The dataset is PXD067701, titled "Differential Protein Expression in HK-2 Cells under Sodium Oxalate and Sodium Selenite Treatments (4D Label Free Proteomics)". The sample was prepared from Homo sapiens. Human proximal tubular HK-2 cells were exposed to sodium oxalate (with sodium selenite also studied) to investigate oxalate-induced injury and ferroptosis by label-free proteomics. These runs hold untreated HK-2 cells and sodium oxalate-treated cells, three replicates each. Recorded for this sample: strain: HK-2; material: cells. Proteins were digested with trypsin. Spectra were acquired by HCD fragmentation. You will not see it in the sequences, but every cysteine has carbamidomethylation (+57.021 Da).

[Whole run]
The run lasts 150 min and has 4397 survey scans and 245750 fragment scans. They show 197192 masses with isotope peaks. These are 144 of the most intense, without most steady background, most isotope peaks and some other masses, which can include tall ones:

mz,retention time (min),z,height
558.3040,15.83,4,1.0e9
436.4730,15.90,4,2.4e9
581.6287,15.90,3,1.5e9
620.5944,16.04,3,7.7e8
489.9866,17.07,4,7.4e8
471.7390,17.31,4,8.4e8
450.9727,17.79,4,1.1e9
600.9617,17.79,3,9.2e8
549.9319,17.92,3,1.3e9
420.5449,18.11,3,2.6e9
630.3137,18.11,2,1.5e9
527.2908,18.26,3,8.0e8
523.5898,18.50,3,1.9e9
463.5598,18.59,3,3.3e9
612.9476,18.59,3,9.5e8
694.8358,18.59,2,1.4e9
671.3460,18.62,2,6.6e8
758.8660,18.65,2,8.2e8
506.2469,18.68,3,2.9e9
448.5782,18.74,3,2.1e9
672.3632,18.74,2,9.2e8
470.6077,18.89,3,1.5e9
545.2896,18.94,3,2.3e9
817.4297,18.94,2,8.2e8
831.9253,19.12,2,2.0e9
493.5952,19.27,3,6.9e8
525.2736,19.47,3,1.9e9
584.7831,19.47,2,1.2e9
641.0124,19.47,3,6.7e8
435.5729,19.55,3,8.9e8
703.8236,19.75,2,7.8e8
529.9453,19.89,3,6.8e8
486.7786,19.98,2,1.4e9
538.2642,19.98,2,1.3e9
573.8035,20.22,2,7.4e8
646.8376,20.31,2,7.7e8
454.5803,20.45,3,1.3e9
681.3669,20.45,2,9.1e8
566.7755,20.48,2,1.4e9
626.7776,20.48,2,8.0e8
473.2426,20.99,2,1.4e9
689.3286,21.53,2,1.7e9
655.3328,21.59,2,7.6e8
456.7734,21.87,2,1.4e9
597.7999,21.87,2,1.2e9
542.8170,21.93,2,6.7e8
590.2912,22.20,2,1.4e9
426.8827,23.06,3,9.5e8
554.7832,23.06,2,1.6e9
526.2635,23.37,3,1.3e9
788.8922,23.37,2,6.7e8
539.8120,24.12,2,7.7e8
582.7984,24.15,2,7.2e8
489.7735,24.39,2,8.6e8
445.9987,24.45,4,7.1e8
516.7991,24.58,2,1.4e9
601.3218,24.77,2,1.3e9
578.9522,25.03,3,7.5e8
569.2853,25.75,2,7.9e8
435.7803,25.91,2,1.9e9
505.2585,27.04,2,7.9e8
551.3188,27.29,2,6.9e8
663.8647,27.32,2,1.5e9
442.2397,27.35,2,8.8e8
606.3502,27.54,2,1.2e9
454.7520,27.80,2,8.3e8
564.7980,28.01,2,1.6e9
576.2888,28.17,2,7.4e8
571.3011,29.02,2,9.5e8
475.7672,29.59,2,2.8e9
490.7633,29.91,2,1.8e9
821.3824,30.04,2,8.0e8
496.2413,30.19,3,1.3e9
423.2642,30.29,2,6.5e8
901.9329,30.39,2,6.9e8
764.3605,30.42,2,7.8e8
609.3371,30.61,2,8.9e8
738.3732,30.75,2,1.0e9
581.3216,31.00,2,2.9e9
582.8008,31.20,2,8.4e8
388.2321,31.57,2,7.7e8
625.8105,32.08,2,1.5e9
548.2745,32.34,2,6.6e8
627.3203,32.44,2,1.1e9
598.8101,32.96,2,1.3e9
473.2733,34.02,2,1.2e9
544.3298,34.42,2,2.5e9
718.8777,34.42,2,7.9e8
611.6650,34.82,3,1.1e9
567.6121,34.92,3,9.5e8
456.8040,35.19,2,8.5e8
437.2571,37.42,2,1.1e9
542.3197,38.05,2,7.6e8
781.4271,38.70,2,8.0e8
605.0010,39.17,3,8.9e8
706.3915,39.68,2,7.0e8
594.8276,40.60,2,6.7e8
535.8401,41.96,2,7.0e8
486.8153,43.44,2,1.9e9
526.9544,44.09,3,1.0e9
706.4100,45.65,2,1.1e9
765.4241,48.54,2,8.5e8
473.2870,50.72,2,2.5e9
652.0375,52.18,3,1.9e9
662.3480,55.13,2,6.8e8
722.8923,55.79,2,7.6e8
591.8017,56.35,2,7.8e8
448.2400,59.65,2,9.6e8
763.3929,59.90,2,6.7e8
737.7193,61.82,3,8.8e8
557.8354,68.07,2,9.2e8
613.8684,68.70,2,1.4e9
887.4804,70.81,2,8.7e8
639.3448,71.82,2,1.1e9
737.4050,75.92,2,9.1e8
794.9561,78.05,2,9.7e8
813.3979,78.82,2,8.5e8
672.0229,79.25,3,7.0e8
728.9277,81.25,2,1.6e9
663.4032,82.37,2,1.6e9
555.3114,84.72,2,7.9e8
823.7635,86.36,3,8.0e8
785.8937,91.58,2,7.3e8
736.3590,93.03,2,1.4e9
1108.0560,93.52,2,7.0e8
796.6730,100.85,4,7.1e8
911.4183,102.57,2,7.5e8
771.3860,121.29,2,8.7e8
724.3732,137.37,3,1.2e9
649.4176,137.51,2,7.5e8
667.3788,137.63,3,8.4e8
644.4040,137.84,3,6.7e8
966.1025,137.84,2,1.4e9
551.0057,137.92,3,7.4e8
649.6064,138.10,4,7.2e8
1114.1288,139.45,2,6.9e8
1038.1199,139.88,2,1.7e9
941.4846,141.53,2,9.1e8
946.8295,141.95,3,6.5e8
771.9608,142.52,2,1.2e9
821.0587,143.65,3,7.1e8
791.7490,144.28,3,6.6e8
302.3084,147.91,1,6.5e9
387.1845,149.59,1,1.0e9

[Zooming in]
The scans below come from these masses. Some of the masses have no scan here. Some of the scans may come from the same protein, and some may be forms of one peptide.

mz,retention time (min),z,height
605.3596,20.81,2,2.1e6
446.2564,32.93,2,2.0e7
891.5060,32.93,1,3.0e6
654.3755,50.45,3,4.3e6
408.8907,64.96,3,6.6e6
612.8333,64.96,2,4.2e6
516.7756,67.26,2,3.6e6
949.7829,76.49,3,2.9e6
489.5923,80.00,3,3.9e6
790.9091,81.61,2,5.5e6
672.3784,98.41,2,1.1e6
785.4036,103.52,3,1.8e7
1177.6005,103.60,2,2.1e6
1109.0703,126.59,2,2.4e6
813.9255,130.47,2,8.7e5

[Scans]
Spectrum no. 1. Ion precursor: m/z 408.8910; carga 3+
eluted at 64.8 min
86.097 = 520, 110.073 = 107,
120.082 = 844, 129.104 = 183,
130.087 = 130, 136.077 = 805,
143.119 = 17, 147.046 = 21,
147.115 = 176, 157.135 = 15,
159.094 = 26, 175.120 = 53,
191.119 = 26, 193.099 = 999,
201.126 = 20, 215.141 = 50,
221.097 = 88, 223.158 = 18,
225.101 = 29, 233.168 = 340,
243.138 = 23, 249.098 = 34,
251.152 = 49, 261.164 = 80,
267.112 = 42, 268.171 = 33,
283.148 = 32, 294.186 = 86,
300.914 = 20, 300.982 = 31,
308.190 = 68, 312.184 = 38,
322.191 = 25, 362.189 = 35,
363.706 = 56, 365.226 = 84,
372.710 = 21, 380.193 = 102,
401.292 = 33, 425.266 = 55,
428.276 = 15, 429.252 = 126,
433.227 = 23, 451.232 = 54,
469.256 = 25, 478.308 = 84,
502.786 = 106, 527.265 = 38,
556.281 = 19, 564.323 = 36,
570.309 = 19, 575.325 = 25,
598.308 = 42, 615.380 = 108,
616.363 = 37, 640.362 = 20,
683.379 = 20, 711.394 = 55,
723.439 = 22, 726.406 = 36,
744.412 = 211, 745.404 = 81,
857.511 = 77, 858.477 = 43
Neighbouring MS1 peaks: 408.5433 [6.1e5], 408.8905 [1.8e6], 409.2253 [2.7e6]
Explained peaks:
193.099  a2
120.082  immonium F
136.077  immonium Y
86.097  immonium L/I
233.168  internal FL-CO
744.412  y6
129.104  y1-H2O
147.115  y1
130.087  y1-NH3
429.252  y7^2
110.073  immonium H
502.786  y8^2
221.097  b2
294.186  y2
365.226  y3
478.308  y4
261.164  internal FL
308.190  y5^2
363.706  y6-H2O^2
451.232  internal EHLA
215.141  internal LE-CO
251.152  internal HL
267.112  internal EH
527.265  internal FLEH
726.406  y6-H2O
322.191  internal HLA
243.138  internal LE
372.710  y6^2
223.158  internal HL-CO
Proposed sequence: GYFLEHLAFK 99%
From: Cytochrome b-c1 complex subunit 1, mitochondrial (UQCRC1, P31930)

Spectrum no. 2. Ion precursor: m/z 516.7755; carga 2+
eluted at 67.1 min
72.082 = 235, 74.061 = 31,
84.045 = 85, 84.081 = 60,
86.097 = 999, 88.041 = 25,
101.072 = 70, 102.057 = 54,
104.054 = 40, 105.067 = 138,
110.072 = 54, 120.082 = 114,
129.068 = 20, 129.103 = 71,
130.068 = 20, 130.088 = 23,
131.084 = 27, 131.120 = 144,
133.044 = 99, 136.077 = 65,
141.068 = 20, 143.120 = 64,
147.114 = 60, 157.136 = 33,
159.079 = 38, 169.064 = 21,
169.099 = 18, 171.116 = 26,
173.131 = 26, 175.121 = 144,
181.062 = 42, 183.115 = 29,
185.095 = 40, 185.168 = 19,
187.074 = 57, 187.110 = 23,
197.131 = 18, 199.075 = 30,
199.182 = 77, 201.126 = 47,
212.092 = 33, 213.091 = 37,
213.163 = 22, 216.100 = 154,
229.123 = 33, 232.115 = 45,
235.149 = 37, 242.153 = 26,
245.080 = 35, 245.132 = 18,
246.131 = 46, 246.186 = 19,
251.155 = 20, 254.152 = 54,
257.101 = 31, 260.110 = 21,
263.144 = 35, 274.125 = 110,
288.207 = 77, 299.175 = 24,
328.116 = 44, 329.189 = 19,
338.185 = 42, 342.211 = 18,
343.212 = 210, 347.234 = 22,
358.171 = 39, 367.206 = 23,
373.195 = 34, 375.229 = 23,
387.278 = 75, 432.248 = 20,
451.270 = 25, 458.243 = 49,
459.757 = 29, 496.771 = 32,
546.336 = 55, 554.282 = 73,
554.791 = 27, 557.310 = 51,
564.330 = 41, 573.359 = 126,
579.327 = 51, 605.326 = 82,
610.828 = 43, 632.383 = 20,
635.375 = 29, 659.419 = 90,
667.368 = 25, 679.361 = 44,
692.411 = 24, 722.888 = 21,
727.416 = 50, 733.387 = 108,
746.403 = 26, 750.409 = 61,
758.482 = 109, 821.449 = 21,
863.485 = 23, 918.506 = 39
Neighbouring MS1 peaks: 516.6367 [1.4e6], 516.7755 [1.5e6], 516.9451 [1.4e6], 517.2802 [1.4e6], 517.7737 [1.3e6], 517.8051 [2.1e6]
Explained peaks:
86.097  immonium L/I
72.082  immonium V
175.121  y1
573.359  y4
733.387  y5
133.044  immonium C(cam)
84.045  immonium E-H2O
288.207  y2
387.278  y3
187.074  b2
102.057  a1
159.079  a2
169.064  b2-H2O
Proposed sequence: EGLCWVLR 85%
From: 5'-3' exoribonuclease 2 (XRN2, Q9H0D6)

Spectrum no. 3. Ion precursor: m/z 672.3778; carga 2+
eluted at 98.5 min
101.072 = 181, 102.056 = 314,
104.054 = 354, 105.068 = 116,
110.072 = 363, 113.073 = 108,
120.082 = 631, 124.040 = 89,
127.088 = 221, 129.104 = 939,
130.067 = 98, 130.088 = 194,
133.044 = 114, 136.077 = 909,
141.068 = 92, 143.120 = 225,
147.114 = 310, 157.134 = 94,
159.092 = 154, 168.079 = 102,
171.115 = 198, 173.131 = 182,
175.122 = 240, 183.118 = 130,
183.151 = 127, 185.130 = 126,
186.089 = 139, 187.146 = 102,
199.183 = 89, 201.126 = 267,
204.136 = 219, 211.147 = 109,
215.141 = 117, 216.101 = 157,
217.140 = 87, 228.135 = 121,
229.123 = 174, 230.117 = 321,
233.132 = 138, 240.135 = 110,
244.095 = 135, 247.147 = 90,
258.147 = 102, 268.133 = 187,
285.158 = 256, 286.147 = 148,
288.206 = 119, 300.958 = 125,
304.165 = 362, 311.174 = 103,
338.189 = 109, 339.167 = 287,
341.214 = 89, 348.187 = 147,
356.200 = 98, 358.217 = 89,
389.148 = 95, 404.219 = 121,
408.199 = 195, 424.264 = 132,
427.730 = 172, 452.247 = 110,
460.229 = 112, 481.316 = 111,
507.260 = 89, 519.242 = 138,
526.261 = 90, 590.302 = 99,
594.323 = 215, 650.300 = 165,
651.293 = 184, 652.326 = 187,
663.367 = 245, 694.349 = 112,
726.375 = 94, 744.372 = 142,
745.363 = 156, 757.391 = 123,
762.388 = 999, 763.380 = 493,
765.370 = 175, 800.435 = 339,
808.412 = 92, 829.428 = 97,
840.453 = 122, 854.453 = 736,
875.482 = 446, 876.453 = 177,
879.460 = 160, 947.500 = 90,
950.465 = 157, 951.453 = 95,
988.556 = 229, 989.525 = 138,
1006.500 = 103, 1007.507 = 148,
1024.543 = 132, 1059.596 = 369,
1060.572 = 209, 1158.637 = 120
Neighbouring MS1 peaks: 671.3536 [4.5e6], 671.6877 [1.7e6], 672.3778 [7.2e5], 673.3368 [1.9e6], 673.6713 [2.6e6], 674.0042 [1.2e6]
Explained peaks:
762.388  y6
120.082  immonium F
875.482  y7
1059.596  y9
304.165  y2
102.056  immonium E
339.167  b4-NH3
285.158  b3
663.367  prec-H2O^2
175.122  y1
988.556  y8
268.133  b3-NH3
101.072  a1
745.363  y6-NH3
744.372  y6-H2O
186.089  b2
228.135  internal GVA
338.189  b4-H2O
168.079  b2-H2O
356.200  b4
358.217  internal LPF
Proposed sequence: QGVALLPFVDER 99%
From: 5'-3' exoribonuclease 2 (XRN2, Q9H0D6)

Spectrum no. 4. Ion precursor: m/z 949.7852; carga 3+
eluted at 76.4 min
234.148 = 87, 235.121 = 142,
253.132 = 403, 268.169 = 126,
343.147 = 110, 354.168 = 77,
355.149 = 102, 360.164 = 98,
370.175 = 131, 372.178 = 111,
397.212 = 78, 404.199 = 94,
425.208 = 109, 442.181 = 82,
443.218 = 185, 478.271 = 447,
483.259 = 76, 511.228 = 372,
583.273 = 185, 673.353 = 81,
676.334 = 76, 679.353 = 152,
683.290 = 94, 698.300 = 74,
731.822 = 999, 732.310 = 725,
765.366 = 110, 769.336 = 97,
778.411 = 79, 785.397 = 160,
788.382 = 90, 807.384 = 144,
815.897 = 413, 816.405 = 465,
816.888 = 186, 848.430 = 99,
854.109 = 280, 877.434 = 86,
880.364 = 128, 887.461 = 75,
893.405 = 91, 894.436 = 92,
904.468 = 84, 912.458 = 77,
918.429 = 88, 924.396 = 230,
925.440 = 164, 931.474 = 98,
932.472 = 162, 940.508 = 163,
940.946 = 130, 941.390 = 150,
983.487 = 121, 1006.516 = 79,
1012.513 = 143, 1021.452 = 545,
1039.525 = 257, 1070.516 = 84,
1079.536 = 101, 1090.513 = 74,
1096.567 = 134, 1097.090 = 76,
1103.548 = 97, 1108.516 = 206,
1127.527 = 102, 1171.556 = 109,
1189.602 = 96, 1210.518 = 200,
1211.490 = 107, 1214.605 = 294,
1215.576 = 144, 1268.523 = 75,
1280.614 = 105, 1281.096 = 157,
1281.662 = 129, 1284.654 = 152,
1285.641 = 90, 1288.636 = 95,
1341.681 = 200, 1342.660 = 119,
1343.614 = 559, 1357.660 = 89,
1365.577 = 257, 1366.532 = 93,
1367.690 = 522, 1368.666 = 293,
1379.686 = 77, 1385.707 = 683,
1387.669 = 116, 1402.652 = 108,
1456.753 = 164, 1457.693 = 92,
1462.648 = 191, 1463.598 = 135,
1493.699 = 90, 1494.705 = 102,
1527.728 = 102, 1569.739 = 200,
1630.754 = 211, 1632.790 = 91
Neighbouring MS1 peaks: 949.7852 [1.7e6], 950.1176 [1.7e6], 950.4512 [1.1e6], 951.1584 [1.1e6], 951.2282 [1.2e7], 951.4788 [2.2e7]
Explained peaks:
731.822  y13^2
1385.707  b13
1021.452  y9
1367.690  b13-H2O
253.132  y2
511.228  y9^2
1365.577  y12
924.396  y8
583.273  y5
1284.654  b12
235.121  y2-H2O
983.487  b9
343.147  b3-H2O
1171.556  b11
355.149  internal PPC
683.290  y12^2
1070.516  b10
442.181  internal PPCS
1268.523  y11
698.300  y6
Proposed sequence: LSCLFAGPHSTLTPPCSPPEDGLCPH 90%
From: Sorting nexin-8 (SNX8, Q9Y5X2)

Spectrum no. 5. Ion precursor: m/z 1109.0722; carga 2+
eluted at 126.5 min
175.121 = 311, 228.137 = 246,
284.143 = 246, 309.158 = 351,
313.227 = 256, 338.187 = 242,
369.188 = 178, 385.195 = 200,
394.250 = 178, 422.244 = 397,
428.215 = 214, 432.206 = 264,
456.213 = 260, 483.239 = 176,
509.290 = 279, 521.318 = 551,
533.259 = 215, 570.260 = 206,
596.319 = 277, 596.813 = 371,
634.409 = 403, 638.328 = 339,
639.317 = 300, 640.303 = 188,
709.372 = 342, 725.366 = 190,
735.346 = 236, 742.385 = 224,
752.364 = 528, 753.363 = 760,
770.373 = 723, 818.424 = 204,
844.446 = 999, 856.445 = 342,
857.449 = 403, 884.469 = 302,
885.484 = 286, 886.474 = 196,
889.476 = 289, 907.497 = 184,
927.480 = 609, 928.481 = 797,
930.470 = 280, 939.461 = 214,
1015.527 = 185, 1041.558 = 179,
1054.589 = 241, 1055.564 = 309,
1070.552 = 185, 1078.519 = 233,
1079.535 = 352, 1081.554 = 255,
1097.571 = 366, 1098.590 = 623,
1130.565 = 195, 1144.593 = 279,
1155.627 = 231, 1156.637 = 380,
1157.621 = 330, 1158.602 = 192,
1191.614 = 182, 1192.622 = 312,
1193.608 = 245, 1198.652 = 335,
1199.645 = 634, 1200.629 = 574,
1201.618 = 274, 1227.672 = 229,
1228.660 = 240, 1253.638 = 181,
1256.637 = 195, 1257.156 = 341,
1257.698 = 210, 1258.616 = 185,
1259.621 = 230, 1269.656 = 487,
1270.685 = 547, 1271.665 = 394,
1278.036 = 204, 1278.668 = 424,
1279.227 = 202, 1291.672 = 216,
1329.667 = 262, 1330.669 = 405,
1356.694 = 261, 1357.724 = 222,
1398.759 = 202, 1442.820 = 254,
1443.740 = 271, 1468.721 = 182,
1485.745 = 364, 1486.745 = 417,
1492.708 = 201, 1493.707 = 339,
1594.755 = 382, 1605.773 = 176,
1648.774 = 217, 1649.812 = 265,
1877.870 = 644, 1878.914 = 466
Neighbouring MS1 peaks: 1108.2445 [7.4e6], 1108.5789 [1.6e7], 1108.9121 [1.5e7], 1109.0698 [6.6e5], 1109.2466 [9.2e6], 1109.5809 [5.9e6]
Explained peaks:
844.446  y7
1330.669  y12 isotope
1493.707  y13 isotope
175.121  y1
432.206  y3
1329.667  y12
228.137  b3
1259.621  y11 isotope
533.259  y4
1492.708  y13
1070.552  b10-H2O
1258.616  y11
Proposed sequence: LGGIPWTYAEDAVPTLTPCR 80%
From: Cytochrome b-c1 complex subunit 1, mitochondrial (UQCRC1, P31930), if the peptide is right

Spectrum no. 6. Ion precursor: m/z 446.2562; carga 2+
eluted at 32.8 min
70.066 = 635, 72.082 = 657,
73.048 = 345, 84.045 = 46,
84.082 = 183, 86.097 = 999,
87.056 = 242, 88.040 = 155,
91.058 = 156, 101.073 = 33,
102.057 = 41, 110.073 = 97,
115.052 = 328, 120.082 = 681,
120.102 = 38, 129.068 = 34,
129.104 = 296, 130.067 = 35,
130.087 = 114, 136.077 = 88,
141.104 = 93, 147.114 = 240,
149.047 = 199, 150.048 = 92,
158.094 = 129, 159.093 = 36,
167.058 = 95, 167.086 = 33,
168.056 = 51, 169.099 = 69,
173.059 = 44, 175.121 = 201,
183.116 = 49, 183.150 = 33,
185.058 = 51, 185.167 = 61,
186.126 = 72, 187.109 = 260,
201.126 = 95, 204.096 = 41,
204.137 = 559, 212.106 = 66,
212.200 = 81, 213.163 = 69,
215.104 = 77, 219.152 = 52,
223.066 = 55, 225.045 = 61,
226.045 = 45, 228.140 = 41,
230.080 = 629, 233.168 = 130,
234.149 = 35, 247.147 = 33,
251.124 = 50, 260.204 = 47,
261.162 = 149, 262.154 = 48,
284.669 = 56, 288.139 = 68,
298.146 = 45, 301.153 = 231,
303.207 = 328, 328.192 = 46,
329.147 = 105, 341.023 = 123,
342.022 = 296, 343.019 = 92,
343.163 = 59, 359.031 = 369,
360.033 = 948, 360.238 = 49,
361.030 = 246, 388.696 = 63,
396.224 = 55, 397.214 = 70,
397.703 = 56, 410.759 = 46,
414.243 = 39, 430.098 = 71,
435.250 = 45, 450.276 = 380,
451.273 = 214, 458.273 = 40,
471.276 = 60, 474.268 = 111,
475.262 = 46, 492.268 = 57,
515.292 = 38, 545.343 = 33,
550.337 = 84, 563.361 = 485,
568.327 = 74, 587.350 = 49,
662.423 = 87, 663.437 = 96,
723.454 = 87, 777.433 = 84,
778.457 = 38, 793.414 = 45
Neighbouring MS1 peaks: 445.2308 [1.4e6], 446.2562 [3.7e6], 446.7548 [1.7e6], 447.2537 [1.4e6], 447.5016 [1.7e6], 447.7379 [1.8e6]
Explained peaks:
86.097  immonium L/I
120.082  immonium F
72.082  immonium V
230.080  b3
204.137  y2
563.361  y5
450.276  y4
115.052  b2
303.207  y3
129.104  y1-H2O
187.109  y2-NH3
87.056  a2
147.114  y1
301.153  a4
84.082  immonium K-NH3
88.040  immonium D
261.162  internal LF
233.168  internal LF-CO
130.087  y1-NH3
329.147  b4
215.104  internal DV
186.126  y2-H2O
213.163  internal VL
185.167  internal VL-CO
219.152  internal FV-CO
475.262  internal DVLF
328.192  internal DVL
173.059  internal GD
247.147  internal FV
Proposed sequence: GGDVLFVGK 99%
From: 5'-3' exoribonuclease 2 (XRN2, Q9H0D6)

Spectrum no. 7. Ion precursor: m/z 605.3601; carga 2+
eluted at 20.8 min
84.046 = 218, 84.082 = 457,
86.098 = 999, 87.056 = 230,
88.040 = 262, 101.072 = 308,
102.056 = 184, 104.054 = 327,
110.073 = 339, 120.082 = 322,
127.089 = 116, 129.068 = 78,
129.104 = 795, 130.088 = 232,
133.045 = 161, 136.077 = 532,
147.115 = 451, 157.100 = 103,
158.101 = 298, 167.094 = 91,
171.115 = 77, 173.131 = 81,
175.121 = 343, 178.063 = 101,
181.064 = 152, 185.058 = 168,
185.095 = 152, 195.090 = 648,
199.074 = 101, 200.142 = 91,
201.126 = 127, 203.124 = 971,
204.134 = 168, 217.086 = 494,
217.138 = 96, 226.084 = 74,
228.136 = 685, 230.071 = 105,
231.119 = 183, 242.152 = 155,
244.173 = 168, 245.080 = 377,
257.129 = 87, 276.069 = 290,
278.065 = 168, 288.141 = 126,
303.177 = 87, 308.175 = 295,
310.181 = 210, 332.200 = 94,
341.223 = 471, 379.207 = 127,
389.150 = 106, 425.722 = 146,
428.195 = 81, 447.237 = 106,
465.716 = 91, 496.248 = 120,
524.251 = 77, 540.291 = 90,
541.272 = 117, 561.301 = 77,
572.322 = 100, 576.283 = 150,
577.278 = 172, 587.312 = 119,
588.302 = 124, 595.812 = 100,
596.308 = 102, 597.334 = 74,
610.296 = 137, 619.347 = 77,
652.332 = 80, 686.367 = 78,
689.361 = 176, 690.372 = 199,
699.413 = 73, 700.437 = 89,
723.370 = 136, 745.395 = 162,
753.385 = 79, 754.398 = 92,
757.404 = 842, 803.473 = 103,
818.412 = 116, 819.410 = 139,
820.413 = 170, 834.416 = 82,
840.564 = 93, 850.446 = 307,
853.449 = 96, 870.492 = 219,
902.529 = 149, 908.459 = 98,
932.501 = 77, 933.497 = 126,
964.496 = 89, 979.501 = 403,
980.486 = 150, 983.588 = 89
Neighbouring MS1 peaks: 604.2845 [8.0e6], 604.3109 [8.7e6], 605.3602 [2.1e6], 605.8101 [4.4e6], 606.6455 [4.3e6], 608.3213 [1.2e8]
Explained peaks:
86.098  immonium L/I
129.104  y1-H2O
195.090  b2
84.082  immonium K-NH3
147.115  y1
110.073  immonium H
101.072  immonium Q
308.175  b3
130.088  y1-NH3
84.046  immonium Q-NH3
310.181  y6^2
204.134  y2
803.473  y8
332.200  y3
167.094  a2
619.347  y6
Proposed sequence: GHIVAISSIQGK 70%
From: Dehydrogenase/reductase SDR family member 7B (DHRS7B, Q6IAN0), if the peptide is right

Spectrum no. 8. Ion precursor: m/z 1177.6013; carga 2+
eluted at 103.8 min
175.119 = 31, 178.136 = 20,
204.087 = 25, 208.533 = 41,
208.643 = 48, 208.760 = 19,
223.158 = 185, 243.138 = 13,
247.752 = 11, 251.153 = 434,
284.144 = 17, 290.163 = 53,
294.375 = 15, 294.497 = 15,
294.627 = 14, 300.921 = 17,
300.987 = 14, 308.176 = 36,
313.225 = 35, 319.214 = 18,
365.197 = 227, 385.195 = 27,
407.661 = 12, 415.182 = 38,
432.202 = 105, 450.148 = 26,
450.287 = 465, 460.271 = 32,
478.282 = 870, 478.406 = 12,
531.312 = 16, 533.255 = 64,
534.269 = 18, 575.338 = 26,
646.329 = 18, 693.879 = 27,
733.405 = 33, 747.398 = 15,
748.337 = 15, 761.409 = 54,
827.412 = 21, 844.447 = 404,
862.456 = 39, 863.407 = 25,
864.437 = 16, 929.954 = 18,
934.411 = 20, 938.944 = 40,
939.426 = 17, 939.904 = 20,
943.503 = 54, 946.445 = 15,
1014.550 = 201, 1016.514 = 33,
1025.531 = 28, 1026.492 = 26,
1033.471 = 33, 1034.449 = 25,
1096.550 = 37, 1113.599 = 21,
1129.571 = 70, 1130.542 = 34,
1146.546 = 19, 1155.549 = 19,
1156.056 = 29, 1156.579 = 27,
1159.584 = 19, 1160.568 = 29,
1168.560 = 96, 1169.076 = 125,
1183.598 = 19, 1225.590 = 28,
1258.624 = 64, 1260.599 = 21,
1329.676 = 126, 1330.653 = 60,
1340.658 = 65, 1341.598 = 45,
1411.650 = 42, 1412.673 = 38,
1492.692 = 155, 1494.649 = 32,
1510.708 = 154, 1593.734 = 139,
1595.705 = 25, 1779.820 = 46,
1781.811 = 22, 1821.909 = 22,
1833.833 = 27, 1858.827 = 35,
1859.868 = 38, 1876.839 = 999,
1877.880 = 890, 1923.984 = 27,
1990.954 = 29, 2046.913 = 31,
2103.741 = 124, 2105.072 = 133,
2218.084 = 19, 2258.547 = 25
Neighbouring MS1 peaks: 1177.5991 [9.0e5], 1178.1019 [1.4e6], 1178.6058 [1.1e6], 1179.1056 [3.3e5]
Explained peaks:
478.282  b5
251.153  b2
844.447  y7
365.197  b4
1014.550  y9
223.158  a2
1492.692  y13
1510.708  b14
1593.734  y14
1169.076  prec-NH3^2
432.202  y3
1168.560  prec-H2O^2
1129.571  y10
533.255  y4
1258.624  y11
761.409  b7
943.503  y8
290.163  b3-H2O
1779.820  y15
1411.650  b13
938.944  y16^2
862.456  b8
1859.868  y16-NH3
415.182  y3-NH3
1096.550  b10
308.176  b3
460.271  b5-H2O
175.119  y1
1025.531  b9
1225.590  b11
575.338  b6
1821.909  b17
827.412  y7-NH3
646.329  y5
929.954  y16-H2O^2
Proposed sequence: HLGGIPWTYAEDAVPTLTPCR 99%
From: Cytochrome b-c1 complex subunit 1, mitochondrial (UQCRC1, P31930)

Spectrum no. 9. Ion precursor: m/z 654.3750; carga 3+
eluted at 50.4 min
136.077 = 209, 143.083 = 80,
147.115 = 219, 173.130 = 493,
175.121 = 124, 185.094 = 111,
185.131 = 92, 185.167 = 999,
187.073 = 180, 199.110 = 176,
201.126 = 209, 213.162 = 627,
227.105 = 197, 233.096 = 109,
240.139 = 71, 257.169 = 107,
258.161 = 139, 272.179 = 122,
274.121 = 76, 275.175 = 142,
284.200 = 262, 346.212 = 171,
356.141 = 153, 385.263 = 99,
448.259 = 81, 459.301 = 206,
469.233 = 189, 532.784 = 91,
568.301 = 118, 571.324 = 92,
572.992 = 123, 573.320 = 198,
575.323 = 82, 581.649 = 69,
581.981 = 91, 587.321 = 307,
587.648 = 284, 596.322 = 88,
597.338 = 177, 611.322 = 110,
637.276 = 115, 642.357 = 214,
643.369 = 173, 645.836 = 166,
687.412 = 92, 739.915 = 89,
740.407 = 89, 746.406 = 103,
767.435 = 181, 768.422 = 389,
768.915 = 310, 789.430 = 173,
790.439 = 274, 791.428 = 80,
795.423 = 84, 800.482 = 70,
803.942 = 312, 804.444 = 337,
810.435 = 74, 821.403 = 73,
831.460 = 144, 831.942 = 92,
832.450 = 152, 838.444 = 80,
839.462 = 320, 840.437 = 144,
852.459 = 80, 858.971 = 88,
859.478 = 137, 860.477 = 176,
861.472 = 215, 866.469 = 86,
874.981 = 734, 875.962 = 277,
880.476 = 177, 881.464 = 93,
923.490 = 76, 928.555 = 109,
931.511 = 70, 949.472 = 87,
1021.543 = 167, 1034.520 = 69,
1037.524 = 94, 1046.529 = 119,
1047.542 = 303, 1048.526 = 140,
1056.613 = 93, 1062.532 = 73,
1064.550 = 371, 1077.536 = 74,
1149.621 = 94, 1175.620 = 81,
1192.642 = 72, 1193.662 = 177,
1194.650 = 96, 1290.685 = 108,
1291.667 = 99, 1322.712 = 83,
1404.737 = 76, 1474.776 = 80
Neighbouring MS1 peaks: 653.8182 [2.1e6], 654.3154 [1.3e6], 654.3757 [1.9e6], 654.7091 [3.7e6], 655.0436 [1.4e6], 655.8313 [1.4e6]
Explained peaks:
185.167  a2
874.981  y17^2
213.162  b2
768.422  b9
804.444  y15^2 isotope
839.462  y16^2
803.942  y15^2
284.200  b3
147.115  y1
459.301  y4
1193.662  y10
597.338  y10^2
346.212  y3
275.175  y2
928.555  y8
1056.613  y9
687.412  y6
739.915  y13^2
866.469  y17-NH3^2
795.423  y15-NH3^2
1322.712  y11
1404.737  y12-NH3
800.482  y7
931.511  y18^2
Proposed sequence: VLAAAGGVEHQQLLDLAQK 99%
From: Cytochrome b-c1 complex subunit 1, mitochondrial (UQCRC1, P31930)

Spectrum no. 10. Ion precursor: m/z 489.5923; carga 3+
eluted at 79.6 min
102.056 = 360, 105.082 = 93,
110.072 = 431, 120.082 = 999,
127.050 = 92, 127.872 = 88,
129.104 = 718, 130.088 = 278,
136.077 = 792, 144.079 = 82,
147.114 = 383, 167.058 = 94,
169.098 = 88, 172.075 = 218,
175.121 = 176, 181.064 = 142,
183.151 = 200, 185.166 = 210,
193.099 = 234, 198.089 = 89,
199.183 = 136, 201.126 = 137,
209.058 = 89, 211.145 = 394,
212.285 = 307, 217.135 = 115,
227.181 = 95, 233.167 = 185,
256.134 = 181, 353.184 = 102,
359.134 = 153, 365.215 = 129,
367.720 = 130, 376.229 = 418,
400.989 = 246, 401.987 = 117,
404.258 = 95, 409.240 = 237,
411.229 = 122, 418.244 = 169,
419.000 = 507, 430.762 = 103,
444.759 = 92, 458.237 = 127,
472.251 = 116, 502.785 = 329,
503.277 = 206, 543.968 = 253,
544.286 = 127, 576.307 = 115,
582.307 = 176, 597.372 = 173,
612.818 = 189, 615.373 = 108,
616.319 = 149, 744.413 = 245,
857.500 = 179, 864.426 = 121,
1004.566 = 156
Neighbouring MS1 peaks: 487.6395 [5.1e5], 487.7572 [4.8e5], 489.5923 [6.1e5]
Compared with scan 1, this peptide measures about 242.10 Da heavier. The peaks in common include that scan's y1, y6 and y8^2.
Explained peaks:
120.082  immonium F
136.077  immonium Y
129.104  y1-H2O
110.072  immonium H
147.114  y1
102.056  immonium E
502.785  y8^2
130.088  y1-NH3
744.413  y6
172.075  b2
612.818  y10^2
857.500  y7
1004.566  y8
365.215  y3
615.373  y5
144.079  a2
Proposed sequence: NGAGYFLEHLAFK 99%
From: Cytochrome b-c1 complex subunit 1, mitochondrial (UQCRC1, P31930)

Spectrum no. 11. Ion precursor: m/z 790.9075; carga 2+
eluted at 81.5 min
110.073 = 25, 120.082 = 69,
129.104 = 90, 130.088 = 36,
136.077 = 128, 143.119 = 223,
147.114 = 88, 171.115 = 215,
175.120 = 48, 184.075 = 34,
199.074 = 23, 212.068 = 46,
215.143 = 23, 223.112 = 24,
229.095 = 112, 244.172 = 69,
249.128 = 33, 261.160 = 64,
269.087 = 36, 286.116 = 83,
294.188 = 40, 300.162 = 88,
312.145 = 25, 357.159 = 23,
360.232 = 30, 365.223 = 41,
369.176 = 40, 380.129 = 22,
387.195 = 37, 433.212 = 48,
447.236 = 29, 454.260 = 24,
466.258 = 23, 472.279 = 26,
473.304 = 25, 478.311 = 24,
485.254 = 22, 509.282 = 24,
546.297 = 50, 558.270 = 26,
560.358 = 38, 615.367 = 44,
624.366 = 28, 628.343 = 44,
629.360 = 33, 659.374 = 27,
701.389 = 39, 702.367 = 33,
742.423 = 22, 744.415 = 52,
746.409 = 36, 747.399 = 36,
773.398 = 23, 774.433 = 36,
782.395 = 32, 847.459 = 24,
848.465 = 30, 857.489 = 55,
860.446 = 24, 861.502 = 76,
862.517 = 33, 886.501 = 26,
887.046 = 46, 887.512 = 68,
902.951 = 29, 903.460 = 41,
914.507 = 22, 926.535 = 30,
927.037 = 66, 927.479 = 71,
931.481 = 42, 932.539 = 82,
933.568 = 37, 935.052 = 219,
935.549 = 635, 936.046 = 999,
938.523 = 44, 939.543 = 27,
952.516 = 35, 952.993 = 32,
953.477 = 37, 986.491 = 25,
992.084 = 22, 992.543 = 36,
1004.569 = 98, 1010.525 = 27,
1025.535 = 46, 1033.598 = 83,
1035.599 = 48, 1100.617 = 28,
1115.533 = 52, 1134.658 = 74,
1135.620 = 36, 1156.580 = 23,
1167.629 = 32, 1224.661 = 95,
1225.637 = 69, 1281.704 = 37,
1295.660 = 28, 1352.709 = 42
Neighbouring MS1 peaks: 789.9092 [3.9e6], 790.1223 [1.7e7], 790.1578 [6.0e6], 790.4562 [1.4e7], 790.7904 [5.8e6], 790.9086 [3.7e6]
Compared with scan 10, the neutral mass is about 114.05 Da heavier. The peaks in common include scan 10's y1, y3, y5, y6, y7 and y8. Moved by the same mass: that scan's b2 to 286.116 (b3 here).
Explained peaks:
136.077  immonium Y
229.095  b2
1004.569  y8
1224.661  y10
129.104  y1-H2O
147.114  y1
286.116  b3
120.082  immonium F
857.489  y7
744.415  y6
212.068  b2-NH3
615.367  y5
1352.709  y12
365.223  y3
294.188  y2
269.087  b3-NH3
130.088  y1-NH3
782.395  prec-NH3^2
1167.629  y9
1295.660  y11
110.073  immonium H
478.311  y4
357.159  b4
Proposed sequence: NNGAGYFLEHLAFK 99%
From: Cytochrome b-c1 complex subunit 1, mitochondrial (UQCRC1, P31930)

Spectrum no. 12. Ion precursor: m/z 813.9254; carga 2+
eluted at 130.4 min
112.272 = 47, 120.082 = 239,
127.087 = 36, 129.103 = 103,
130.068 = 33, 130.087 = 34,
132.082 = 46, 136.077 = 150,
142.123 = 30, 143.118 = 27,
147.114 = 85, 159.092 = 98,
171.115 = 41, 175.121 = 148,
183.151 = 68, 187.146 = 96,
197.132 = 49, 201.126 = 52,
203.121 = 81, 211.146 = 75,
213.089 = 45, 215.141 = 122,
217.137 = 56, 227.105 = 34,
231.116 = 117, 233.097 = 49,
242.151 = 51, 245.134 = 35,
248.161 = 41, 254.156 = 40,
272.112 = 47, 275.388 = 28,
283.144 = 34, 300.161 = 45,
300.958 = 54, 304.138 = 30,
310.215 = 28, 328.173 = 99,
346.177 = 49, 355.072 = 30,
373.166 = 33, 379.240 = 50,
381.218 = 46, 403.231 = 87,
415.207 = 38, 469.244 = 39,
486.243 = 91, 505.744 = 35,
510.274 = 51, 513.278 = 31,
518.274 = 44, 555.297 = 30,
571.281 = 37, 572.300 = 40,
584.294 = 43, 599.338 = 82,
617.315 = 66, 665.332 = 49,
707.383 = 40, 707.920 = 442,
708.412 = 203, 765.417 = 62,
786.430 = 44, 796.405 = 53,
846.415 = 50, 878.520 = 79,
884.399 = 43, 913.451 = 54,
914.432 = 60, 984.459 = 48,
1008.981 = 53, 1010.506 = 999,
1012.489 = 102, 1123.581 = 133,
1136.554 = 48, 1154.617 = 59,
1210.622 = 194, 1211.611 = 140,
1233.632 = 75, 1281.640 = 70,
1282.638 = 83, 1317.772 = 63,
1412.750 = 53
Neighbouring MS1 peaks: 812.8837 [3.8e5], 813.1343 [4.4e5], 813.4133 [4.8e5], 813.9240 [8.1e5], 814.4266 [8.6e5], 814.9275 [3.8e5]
Explained peaks:
1010.506  y8
120.082  immonium F
1210.622  y10
175.121  y1
1123.581  y9
215.141  b2
328.173  b3-H2O
187.146  a2
486.243  b5-H2O
403.231  y3
1282.638  y11 isotope
599.338  b6-H2O
1281.640  y11
913.451  y7
665.332  y5
197.132  b2-H2O
346.177  b3
505.744  y8^2
304.138  internal TMA
Proposed sequence: LTMASLPFTFDVER 99%
From: 5'-3' exoribonuclease 2 (XRN2, Q9H0D6)

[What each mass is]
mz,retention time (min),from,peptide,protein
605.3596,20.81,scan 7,GHIVAISSIQGK (uncertain),"DHRS7B, if the peptide is right"
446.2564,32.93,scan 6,GGDVLFVGK,XRN2
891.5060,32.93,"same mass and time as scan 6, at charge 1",GGDVLFVGK,XRN2
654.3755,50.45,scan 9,VLAAAGGVEHQQLLDLAQK,UQCRC1
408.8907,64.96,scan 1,GYFLEHLAFK,UQCRC1
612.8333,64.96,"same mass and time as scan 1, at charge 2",GYFLEHLAFK,UQCRC1
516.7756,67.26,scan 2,EGLCWVLR,XRN2
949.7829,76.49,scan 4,LSCLFAGPHSTLTPPCSPPEDGLCPH,SNX8
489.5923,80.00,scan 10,NGAGYFLEHLAFK,UQCRC1
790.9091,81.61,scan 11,NNGAGYFLEHLAFK,UQCRC1
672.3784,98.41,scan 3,QGVALLPFVDER,XRN2
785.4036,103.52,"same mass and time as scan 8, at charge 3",HLGGIPWTYAEDAVPTLTPCR,UQCRC1
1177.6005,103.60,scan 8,HLGGIPWTYAEDAVPTLTPCR,UQCRC1
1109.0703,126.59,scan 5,LGGIPWTYAEDAVPTLTPCR (uncertain),"UQCRC1, if the peptide is right"
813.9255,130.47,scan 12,LTMASLPFTFDVER,XRN2

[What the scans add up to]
- Scans 1, 8, 9, 10 and 11: 5 peptides of Cytochrome b-c1 complex subunit 1, mitochondrial (UQCRC1, P31930). These scans cover residues 86-99 and 230-269 of its 480 residues. Scan 5 may belong here too.
- Scans 2, 3, 6 and 12: 4 peptides of 5'-3' exoribonuclease 2 (XRN2, Q9H0D6). These scans cover residues 317-330, 544-551, 645-656 and 680-688 of its 950 residues.